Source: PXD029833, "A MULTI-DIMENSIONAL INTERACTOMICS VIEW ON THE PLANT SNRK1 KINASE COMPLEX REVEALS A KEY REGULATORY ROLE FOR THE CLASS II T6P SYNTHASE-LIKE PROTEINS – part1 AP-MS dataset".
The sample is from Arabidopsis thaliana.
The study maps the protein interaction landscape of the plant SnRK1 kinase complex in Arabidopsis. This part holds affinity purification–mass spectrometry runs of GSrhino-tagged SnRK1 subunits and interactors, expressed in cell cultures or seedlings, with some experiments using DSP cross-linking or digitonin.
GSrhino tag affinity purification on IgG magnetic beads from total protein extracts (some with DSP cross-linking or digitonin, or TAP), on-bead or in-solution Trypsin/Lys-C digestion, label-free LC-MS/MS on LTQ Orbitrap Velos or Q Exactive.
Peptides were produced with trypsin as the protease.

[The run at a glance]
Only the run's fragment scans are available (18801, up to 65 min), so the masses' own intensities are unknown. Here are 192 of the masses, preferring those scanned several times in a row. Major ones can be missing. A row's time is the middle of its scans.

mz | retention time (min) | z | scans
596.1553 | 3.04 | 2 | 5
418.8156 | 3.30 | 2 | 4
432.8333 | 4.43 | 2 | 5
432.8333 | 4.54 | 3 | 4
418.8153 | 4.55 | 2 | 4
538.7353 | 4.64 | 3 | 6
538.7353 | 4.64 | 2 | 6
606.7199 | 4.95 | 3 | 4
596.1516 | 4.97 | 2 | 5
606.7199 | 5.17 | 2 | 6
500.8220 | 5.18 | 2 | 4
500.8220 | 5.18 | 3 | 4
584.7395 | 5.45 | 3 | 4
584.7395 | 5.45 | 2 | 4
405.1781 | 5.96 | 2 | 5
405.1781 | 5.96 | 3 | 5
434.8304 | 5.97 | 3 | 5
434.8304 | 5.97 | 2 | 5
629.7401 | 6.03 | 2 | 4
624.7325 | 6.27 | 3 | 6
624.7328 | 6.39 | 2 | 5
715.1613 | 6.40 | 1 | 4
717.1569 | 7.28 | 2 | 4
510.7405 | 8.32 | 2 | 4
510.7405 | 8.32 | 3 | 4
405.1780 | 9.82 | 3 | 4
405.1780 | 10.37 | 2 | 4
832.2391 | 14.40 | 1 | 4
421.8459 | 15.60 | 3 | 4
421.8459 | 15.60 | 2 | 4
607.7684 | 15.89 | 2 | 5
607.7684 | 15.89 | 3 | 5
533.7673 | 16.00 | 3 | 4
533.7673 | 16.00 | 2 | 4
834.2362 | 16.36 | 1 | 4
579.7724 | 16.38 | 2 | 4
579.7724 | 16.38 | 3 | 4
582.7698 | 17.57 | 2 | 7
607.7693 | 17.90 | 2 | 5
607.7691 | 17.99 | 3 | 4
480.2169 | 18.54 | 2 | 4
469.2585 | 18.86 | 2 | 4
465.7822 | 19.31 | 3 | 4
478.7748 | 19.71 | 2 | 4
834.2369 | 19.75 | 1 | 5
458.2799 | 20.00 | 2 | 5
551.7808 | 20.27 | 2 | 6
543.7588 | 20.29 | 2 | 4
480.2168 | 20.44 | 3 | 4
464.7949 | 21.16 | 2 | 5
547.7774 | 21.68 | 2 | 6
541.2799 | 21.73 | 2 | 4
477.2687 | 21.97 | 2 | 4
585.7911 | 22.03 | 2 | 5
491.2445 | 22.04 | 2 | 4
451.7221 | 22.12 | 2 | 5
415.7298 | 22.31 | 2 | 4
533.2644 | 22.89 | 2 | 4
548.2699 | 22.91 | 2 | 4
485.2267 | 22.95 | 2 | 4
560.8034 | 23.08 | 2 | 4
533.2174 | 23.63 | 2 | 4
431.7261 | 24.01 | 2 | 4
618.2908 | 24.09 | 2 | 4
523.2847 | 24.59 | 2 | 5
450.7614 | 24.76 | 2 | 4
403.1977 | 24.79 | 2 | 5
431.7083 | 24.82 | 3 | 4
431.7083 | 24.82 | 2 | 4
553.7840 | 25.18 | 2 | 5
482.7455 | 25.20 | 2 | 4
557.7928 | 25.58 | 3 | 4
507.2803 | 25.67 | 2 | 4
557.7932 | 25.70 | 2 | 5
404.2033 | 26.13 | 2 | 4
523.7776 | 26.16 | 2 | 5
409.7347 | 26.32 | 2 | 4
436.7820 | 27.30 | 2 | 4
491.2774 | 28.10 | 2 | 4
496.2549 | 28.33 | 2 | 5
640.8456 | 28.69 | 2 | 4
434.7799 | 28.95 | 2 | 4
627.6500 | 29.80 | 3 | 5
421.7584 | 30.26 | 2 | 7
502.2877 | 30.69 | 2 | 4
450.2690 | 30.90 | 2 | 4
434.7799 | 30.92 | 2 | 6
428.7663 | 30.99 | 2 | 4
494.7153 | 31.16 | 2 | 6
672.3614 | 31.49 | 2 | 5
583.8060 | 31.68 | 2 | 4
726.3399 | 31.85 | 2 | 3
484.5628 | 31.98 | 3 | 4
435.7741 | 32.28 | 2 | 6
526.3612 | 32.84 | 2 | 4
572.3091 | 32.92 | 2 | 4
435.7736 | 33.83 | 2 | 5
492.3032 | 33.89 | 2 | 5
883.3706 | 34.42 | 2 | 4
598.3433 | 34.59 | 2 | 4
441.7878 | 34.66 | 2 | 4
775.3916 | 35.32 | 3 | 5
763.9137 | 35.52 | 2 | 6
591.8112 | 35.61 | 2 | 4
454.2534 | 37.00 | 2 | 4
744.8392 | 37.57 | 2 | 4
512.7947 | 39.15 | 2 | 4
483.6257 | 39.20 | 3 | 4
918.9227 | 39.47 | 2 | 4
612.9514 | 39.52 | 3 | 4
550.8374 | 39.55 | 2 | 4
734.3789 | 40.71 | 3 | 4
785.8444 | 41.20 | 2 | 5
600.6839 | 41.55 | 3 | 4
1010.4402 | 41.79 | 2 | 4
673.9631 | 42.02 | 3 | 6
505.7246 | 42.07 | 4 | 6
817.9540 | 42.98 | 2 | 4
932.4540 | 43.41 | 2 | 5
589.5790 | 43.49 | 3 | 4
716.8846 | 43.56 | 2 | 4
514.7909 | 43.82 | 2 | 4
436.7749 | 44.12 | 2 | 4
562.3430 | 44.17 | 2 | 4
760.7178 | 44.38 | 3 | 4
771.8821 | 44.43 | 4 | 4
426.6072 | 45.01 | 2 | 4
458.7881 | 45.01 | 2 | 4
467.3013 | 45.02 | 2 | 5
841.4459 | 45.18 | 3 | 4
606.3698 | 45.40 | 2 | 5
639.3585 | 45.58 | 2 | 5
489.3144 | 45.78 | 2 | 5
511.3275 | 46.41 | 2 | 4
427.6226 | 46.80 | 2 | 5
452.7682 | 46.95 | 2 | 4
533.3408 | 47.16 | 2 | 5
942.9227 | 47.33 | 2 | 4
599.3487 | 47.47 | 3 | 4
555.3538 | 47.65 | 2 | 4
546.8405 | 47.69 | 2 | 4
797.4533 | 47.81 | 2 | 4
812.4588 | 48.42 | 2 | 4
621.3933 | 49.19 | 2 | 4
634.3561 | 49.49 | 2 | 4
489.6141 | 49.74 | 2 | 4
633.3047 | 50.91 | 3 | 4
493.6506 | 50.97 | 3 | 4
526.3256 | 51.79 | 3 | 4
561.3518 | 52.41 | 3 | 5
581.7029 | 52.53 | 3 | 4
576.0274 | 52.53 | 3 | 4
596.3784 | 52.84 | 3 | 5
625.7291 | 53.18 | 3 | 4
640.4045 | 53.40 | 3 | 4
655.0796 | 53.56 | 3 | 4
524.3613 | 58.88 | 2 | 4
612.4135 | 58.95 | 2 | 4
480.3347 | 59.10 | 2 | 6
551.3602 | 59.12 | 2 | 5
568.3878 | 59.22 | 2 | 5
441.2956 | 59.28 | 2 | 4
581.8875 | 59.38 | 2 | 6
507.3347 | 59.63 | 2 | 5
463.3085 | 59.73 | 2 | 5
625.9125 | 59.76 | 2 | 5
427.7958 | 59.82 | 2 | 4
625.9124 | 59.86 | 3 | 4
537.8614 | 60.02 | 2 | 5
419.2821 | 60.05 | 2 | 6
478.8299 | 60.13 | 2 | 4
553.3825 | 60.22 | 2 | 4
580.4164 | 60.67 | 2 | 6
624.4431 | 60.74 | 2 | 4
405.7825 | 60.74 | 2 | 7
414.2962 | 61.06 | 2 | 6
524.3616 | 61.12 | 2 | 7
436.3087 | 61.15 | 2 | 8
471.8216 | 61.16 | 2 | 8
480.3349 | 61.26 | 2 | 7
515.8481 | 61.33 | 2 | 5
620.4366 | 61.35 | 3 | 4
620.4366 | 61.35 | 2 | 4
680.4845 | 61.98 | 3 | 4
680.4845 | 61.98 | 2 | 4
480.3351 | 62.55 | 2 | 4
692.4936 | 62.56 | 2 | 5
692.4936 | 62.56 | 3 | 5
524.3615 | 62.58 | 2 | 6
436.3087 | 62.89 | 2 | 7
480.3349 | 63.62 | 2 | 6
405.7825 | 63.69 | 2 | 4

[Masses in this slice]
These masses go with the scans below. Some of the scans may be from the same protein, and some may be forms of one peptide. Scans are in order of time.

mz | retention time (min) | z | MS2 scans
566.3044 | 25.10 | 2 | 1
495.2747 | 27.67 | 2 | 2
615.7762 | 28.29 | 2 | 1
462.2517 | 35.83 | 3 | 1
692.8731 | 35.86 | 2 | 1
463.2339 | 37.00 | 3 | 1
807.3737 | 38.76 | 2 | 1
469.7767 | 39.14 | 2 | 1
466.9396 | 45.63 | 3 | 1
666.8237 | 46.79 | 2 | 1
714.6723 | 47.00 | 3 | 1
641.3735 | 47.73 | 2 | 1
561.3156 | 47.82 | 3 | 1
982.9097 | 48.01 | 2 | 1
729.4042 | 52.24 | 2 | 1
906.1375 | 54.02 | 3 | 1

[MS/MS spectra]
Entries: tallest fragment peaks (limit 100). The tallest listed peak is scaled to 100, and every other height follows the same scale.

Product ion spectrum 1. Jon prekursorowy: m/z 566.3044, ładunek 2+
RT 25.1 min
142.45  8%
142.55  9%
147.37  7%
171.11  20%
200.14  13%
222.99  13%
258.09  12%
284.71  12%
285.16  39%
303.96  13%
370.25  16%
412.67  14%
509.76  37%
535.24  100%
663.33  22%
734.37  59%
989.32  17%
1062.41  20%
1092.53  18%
Labelled peaks: y4 at 535.24 | y5 +K at 663.33 | y6 +A at 734.37 | y9 2+ +GNL at 509.76 | b2 +LG at 171.11 | b3 +N at 285.16 | AK internal at 200.14 | PC[Carbamidomethyl] internal at 258.09
ID: LGNLAKPC[Carbamidomethyl]MK (near certain)
From: hypothetical protein (AT9943_LOCUS3255, A0A7G2DYW4)

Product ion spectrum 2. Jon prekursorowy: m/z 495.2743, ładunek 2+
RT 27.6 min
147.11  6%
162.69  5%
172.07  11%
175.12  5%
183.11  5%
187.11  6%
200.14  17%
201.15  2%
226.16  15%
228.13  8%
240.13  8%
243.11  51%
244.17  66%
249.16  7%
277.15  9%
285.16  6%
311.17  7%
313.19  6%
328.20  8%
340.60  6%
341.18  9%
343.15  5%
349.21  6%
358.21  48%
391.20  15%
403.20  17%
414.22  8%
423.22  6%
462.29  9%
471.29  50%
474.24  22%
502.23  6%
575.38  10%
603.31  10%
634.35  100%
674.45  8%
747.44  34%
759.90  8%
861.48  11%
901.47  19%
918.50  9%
Labelled peaks: y1 +K at 147.11 | y2 +P at 244.17 | y3 +N at 358.21 | y4 +I at 471.29 | y5 +Y at 634.35 | y6 +L at 747.44 | y7 +N at 861.48 | y8 +G at 918.50 | b3 +AGN at 243.11 | y2-H2O at 226.16 | y3-NH3 at 341.18 | y8-NH3 at 901.47 | b5-NH3 at 502.23 | GN internal at 172.07 | NL-CO internal at 200.14 | NL internal at 228.13 | LY-CO internal at 249.16 | LY internal at 277.15 | GNL internal at 285.16 | NLY internal at 391.20
ID: AGNLYINPK (near certain)
From: hypothetical protein (AT9943_LOCUS3255, A0A7G2DYW4)

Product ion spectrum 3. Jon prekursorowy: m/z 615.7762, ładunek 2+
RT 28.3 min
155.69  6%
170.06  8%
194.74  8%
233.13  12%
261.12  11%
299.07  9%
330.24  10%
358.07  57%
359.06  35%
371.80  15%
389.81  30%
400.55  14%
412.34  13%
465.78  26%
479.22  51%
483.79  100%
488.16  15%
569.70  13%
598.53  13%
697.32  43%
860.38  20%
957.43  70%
Labelled peaks: y6 at 697.32 | y7 +Y at 860.38 | y8 +P at 957.43 | y8 2+ at 479.22
ID: WSPYSTC[Carbamidomethyl]TTK (very likely)
From: Cysteine-rich PDZ-binding protein (At1g61780, A0A178W7E2)

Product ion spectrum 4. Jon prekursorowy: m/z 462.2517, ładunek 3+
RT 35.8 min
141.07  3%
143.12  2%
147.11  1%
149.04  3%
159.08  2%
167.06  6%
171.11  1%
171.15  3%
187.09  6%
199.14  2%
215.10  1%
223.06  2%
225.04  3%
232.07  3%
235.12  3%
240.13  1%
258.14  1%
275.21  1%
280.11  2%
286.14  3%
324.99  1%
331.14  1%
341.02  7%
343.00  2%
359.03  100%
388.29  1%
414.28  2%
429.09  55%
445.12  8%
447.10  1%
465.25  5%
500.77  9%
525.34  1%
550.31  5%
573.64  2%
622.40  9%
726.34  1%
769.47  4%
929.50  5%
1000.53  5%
Labelled peaks: y1 +K at 147.11 | y2 +K at 275.21 | y3 +L at 388.29 | y4 +H at 525.34 | y5 +P at 622.40 | y6 +F at 769.47 | y7 +C[Carbamidomethyl] at 929.50 | y7 2+ at 465.25 | y8 +A at 1000.53 | y8 2+ at 500.77 | y9 2+ +V at 550.31 | b3 +ADV at 286.14 | a2 at 159.08 | a3 at 258.14
ID: ADVVAC[Carbamidomethyl]FPHLKK (near certain)
From: Uncharacterized protein At2g23090 (At2g23090, O64818)

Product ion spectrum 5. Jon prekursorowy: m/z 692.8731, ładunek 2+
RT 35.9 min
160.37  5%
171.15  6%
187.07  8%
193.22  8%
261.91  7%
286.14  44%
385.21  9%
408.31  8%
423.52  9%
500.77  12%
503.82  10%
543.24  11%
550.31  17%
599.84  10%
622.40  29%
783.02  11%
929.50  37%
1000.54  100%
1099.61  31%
Same neutral mass as scan 4, in a different charge state and at about the same time. Recurring here: scan 4's b3, y5, y7, y8, y8 2+ and y9 2+.
Labelled peaks: y5 at 622.40 | y7 +C[Carbamidomethyl]F at 929.50 | y8 +A at 1000.54 | y8 2+ at 500.77 | y9 +V at 1099.61 | y9 2+ at 550.31 | y10 2+ +V at 599.84 | b2 +AD at 187.07 | b3 +V at 286.14 | b4 +V at 385.21
ID: ADVVAC[Carbamidomethyl]FPHLKK (very likely)
From: Uncharacterized protein At2g23090 (At2g23090, O64818)

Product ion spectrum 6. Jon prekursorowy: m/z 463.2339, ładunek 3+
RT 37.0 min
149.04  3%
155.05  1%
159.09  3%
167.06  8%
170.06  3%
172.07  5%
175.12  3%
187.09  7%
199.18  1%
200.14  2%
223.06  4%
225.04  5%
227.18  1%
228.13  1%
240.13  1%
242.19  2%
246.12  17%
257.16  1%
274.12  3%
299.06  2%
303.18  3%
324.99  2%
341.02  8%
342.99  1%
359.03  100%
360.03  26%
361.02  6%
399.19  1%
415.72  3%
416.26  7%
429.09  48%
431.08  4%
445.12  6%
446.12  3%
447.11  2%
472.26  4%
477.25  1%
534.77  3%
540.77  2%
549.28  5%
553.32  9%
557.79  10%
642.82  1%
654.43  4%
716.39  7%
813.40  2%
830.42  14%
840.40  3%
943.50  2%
Labelled peaks: y1 +R at 175.12 | y2 +Q at 303.18 | y3 +L at 416.26 | y4 +H at 553.32 | y5 +Y at 716.39 | y6 +N at 830.42 | y6 2+ at 415.72 | y7 +I at 943.50 | y7 2+ at 472.26 | y9 2+ +GN at 557.79 | b2 +SW at 274.12 | y6-NH3 at 813.40 | y9-NH3 2+ at 549.28 | a2 at 246.12 | immonium W at 159.09
ID: SWGNINYHLQR (near certain)
From: hypothetical protein (AT9943_LOCUS3255, A0A7G2DYW4)

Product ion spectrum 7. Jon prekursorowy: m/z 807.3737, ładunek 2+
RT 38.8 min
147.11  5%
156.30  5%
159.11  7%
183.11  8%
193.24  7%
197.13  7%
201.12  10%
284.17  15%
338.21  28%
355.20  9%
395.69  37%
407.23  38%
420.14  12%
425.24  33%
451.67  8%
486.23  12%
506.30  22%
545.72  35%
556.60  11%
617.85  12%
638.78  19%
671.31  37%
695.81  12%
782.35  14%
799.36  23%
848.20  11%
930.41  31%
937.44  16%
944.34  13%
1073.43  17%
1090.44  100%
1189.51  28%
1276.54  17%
Labelled peaks: y1 +K at 147.11 | y2 +H at 284.17 | y4 +SD at 486.23 | y6 +GQ at 671.31 | y7 +Q at 799.36 | y8 +M at 930.41 | y9 +C[Carbamidomethyl] at 1090.44 | y9 2+ at 545.72 | y10 +V at 1189.51 | y11 +S at 1276.54 | y11 2+ at 638.78 | b3 +[Gln->pyro-Glu]-QLL at 338.21 | b4 +S at 425.24 | b4-H2O at 407.23 | b5-H2O at 506.30 | a2 at 197.13 | LS-H2O internal at 183.11 | LS internal at 201.12 | C[Carbamidomethyl]MQ internal at 420.14
ID: [Gln->pyro-Glu]-QLLSVC[Carbamidomethyl]MQGQSDHK (near certain)
From: hypothetical protein (AT9943_LOCUS3255, A0A7G2DYW4)

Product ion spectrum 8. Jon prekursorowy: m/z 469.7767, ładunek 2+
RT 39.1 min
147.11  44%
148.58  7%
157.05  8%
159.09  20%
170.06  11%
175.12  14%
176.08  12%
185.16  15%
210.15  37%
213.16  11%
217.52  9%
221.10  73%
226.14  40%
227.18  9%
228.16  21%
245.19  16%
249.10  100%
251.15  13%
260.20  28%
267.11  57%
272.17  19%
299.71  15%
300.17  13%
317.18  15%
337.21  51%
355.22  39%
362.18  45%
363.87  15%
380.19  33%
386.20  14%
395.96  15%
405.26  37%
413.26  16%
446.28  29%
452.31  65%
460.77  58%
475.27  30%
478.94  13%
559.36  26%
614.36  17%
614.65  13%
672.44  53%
Labelled peaks: y1 +K at 147.11 | y2 +L at 260.20 | y3 +W at 446.28 | y4 +L at 559.36 | y5 +L at 672.44 | y6 2+ +H at 405.26 | b2 +EH at 267.11 | b3 +L at 380.19 | b2-H2O at 249.10 | b3-H2O at 362.18 | b4-H2O at 475.27 | precursor-H2O 2+ at 460.77 | HL internal at 251.15 | LW-CO internal at 272.17 | LW internal at 300.17 | LLW internal at 413.26 | immonium W at 159.09
ID: EHLLWLK (near certain)
From: AT5g05990/K18J17_19 (At5g05990, Q9FI87)

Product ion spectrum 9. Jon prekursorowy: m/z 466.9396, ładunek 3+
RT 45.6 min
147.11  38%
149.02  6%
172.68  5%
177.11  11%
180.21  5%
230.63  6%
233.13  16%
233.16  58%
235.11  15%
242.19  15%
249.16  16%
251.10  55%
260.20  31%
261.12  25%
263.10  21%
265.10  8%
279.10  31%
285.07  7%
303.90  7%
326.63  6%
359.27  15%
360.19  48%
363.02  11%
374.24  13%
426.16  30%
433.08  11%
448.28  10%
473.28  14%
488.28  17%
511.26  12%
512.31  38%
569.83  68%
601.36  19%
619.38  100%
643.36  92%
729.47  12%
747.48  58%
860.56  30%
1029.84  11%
Labelled peaks: y1 +K at 147.11 | y2 +L at 260.20 | y5 +PYV at 619.38 | y6 +K at 747.48 | y6 2+ at 374.24 | y7 +L at 860.56 | y8 2+ +Y at 512.31 | y9 2+ +D at 569.83 | y10 2+ +F at 643.36 | y2-H2O at 242.19 | a2 at 233.16 | PY-CO internal at 233.13 | FD-CO internal at 235.11 | DY-CO internal at 251.10 | PY internal at 261.12 | FD internal at 263.10 | DY internal at 279.10 | PYV internal at 360.19 | FDY internal at 426.16 | PYVL internal at 473.28
ID: LFDYLKPYVLK (near certain)
From: At5g27820 (At5g27820, Q8LDK5)

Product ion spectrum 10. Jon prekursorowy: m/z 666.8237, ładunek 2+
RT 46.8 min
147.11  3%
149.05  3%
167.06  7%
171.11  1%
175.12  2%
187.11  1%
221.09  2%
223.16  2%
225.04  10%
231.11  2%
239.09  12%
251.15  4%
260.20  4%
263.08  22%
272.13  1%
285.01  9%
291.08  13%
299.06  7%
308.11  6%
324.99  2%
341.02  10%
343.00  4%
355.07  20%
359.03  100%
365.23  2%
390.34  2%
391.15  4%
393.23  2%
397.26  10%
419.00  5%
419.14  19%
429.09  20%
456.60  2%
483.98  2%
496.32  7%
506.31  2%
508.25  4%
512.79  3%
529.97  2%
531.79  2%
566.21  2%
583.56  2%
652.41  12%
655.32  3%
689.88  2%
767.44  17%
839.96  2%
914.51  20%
Labelled peaks: y1 +K at 147.11 | y2 +I at 260.20 | y3 +H at 397.26 | y4 +V at 496.32 | y6 +GV at 652.41 | y7 +D at 767.44 | y8 +F at 914.51 | b2 +C[Pyro-carbamidomethyl]F at 291.08 | b3 +Q at 419.14 | y9-H2O 2+ at 512.79 | a2 at 263.08 | a3 at 391.15 | DGV internal at 272.13 | GVVH internal at 393.23
ID: C[Pyro-carbamidomethyl]FQFDGVVHIK (likely)
From: Eukaryotic translation initiation factor 2 subunit alpha homolog (At2g40290, Q9SIZ2), if the peptide is right

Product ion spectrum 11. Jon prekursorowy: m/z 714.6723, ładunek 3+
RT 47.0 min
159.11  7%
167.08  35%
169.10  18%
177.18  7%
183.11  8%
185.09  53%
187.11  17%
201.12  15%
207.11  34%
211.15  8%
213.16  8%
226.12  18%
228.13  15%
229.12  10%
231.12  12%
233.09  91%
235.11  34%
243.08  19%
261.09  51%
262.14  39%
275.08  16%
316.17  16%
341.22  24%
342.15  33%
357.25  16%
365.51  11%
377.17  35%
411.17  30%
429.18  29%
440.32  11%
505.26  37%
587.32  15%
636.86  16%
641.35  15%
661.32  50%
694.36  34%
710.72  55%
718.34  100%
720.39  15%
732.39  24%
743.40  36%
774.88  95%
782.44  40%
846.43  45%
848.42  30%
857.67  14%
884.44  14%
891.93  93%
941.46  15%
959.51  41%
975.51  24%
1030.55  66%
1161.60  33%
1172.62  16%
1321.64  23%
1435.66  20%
Labelled peaks: y2 +DK at 262.14 | y3 +D at 377.17 | y4 +K at 505.26 | y6 +NI at 732.39 | y7 +N at 846.43 | y8 +L at 959.51 | y9 +A at 1030.55 | y10 +M at 1161.60 | y11 +C[Carbamidomethyl] at 1321.64 | y11 2+ at 661.32 | y12 +N at 1435.66 | y12 2+ at 718.34 | y13 2+ +L at 774.88 | y14 2+ +F at 848.42 | y15 2+ +S at 891.93 | y16 2+ +V at 941.46 | b2 +EM at 261.09 | b2-H2O at 243.08 | b3-H2O at 342.15 | b4-H2O at 429.18 | a2 at 233.09 | VS-CO internal at 159.11 | VS-H2O internal at 169.10 | VS internal at 187.11 | SF-CO internal at 207.11 | LN internal at 228.13 | MV internal at 231.12 | SF internal at 235.11 | NC[Carbamidomethyl] internal at 275.08 | MAL internal at 316.17
ID: EMVSFLNC[Carbamidomethyl]MALNNIKDDK (near certain)
From: hypothetical protein (AT9943_LOCUS3255, A0A7G2DYW4)

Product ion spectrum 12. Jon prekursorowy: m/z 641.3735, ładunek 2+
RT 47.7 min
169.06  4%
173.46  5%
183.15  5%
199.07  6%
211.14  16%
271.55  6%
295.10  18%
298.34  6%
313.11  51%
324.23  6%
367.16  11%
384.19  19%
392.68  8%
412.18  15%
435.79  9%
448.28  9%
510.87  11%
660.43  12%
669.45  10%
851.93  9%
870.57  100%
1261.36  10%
Labelled peaks: y4 at 448.28 | y6 +LV at 660.43 | y8 +PL at 870.57 | y8 2+ at 435.79 | b2 +[Gln->pyro-Glu]-QS at 199.07 | b3 +N at 313.11 | b4 +V at 412.18 | b3-H2O at 295.10 | a4 at 384.19 | PL-CO internal at 183.15 | PL internal at 211.14
ID: [Gln->pyro-Glu]-QSNVPLLVTLSK (very likely)
From: AT5g05990/K18J17_19 (At5g05990, Q9FI87)

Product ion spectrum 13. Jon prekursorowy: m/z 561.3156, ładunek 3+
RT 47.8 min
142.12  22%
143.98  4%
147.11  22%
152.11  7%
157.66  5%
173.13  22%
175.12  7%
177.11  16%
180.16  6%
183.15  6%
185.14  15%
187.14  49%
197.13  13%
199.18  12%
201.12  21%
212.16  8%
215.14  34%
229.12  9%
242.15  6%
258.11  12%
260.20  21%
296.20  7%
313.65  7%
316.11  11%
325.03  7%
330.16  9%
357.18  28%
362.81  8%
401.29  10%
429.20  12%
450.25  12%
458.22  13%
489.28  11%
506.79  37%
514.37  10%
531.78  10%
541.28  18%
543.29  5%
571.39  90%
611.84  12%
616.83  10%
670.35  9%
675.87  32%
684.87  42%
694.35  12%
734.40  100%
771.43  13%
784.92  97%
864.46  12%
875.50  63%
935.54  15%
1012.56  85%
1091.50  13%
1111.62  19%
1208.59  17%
Labelled peaks: y1 +K at 147.11 | y2 +I at 260.20 | y8 at 875.50 | y9 +H at 1012.56 | y9 2+ at 506.79 | y10 +V at 1111.62 | y12 2+ +EQ at 684.87 | y13 2+ +V at 734.40 | y14 2+ +T at 784.92 | b2 +IT at 215.14 | b8 at 864.46 | b9 2+ +L at 489.28 | y11-NH3 2+ at 611.84 | y12-H2O 2+ at 675.87 | b2-H2O at 197.13 | b3-H2O at 296.20 | a2 at 187.14 | TV-CO internal at 173.13 | TV internal at 201.12 | VE internal at 229.12 | EQ internal at 258.11 | VEQ internal at 357.18 | TVEQ internal at 458.22
ID: ITVEQVHGLMSQVIK (near certain)
From: COP9 signalosome complex subunit 5a (CSN5A, Q8LAZ7) (or a close relative)

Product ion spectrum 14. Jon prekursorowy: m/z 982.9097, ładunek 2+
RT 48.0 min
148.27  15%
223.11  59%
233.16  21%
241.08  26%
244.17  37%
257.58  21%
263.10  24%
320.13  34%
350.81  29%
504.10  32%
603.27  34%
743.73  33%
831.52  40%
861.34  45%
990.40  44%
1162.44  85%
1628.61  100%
Labelled peaks: y2 +FG at 223.11 | b5 at 603.27 | b7 +EE at 861.34 | b8 +E at 990.40 | b10 +GD at 1162.44 | b14 at 1628.61 | DF internal at 263.10 | GDF internal at 320.13
ID: KEESEEEEGDFGFDLFG selected as M+1 (very likely)
From: Large ribosomal subunit protein P3y (RPP3B, Q9LVC9) (or a close relative)

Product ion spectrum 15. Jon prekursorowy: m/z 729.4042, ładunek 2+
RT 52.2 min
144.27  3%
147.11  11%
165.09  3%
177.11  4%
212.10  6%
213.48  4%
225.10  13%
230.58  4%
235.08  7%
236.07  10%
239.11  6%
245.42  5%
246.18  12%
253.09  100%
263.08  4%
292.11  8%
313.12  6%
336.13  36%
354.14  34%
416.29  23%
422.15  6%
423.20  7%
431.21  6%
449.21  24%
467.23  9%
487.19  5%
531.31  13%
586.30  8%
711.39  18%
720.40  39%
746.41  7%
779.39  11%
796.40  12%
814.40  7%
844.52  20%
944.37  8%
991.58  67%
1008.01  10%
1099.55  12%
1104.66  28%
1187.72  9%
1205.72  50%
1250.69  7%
Labelled peaks: y1 +K at 147.11 | y2 +V at 246.18 | y4 +GL at 416.29 | y5 +D at 531.31 | y8 +SLI at 844.52 | y9 +F at 991.58 | y10 +I at 1104.66 | y11 +T at 1205.72 | b2 +DH at 253.09 | b3 +T at 354.14 | b4 +I at 467.23 | b7 +FSL at 814.40 | b10 +IDG at 1099.55 | b2-H2O at 235.08 | b3-H2O at 336.13 | b4-H2O at 449.21 | b7-H2O at 796.40 | a2 at 225.10 | precursor-H2O 2+ at 720.40 | HT internal at 239.11
ID: DHTIFSLIDGLVK (near certain)
From: Large ribosomal subunit protein bL27c (RPL27, Q9FLN4)

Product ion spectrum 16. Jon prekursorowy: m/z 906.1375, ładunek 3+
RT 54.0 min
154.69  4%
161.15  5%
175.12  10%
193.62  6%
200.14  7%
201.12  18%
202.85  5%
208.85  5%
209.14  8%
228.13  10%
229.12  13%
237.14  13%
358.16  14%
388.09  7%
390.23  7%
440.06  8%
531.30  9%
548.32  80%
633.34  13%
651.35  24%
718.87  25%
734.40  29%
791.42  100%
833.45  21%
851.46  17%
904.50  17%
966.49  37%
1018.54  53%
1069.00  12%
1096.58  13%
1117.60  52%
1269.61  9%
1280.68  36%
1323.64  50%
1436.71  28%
Labelled peaks: y1 +R at 175.12 | y4 +PLY at 548.32 | y5 +W at 734.40 | y6 +G at 791.42 | y7 +I at 904.50 | y8 +N at 1018.54 | y9 +V at 1117.60 | y10 +Y at 1280.68 | b2 +HV at 237.14 | b6 at 651.35 | b8 +SI at 851.46 | b9 +D at 966.49 | b12 +LED at 1323.64 | b13 +L at 1436.71 | b13 2+ at 718.87 | y4-NH3 at 531.30 | b6-H2O at 633.34 | b8-H2O at 833.45 | a2 at 209.14 | NI-CO internal at 200.14 | LS internal at 201.12 | NI internal at 228.13 | ID internal at 229.12
ID: HVAETLSIDLEDLYVNIGWPLYR (near certain)
From: Eukaryotic translation initiation factor 2 subunit alpha homolog (At2g40290, Q9SIZ2)

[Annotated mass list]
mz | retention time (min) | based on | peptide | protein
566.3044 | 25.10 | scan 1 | LGNLAKPC[Carbamidomethyl]MK | hypothetical protein (A0A7G2DYW4)
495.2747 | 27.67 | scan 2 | AGNLYINPK | hypothetical protein (A0A7G2DYW4)
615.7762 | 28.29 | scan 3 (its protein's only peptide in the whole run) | WSPYSTC[Carbamidomethyl]TTK | Cysteine-rich PDZ-binding protein (A0A178W7E2) (rests on one peptide)
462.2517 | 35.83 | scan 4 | ADVVAC[Carbamidomethyl]FPHLKK | At2g23090
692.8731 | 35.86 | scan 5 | ADVVAC[Carbamidomethyl]FPHLKK | At2g23090
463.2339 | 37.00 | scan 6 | SWGNINYHLQR | hypothetical protein (A0A7G2DYW4)
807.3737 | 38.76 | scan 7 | [Gln->pyro-Glu]-QLLSVC[Carbamidomethyl]MQGQSDHK | hypothetical protein (A0A7G2DYW4)
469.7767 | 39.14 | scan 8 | EHLLWLK | AT5g05990/K18J17_19 (Q9FI87)
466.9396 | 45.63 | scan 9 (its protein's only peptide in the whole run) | LFDYLKPYVLK | At5g27820 (Q8LDK5) (rests on one peptide)
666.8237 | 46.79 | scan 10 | C[Pyro-carbamidomethyl]FQFDGVVHIK (uncertain) | At2g40290, if the peptide is right
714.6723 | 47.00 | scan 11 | EMVSFLNC[Carbamidomethyl]MALNNIKDDK | hypothetical protein (A0A7G2DYW4)
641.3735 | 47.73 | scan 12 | [Gln->pyro-Glu]-QSNVPLLVTLSK | AT5g05990/K18J17_19 (Q9FI87)
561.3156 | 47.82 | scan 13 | ITVEQVHGLMSQVIK | CSN5A (or a close relative)
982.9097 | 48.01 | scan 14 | KEESEEEEGDFGFDLFG selected as M+1 | RPP3B (or a close relative)
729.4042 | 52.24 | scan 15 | DHTIFSLIDGLVK | RPL27
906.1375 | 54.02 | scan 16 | HVAETLSIDLEDLYVNIGWPLYR | At2g40290

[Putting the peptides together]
- Scans 1, 2, 6, 7 and 11: 5 peptides of hypothetical protein (AT9943_LOCUS3255, A0A7G2DYW4). These scans cover residues 214-222, 224-251, 257-270 and 273-283 of its 289 residues.
- Scans 8 and 12: 2 peptides of AT5g05990/K18J17_19 (At5g05990, Q9FI87). These scans cover residues 153-164 and 245-251 of its 259 residues.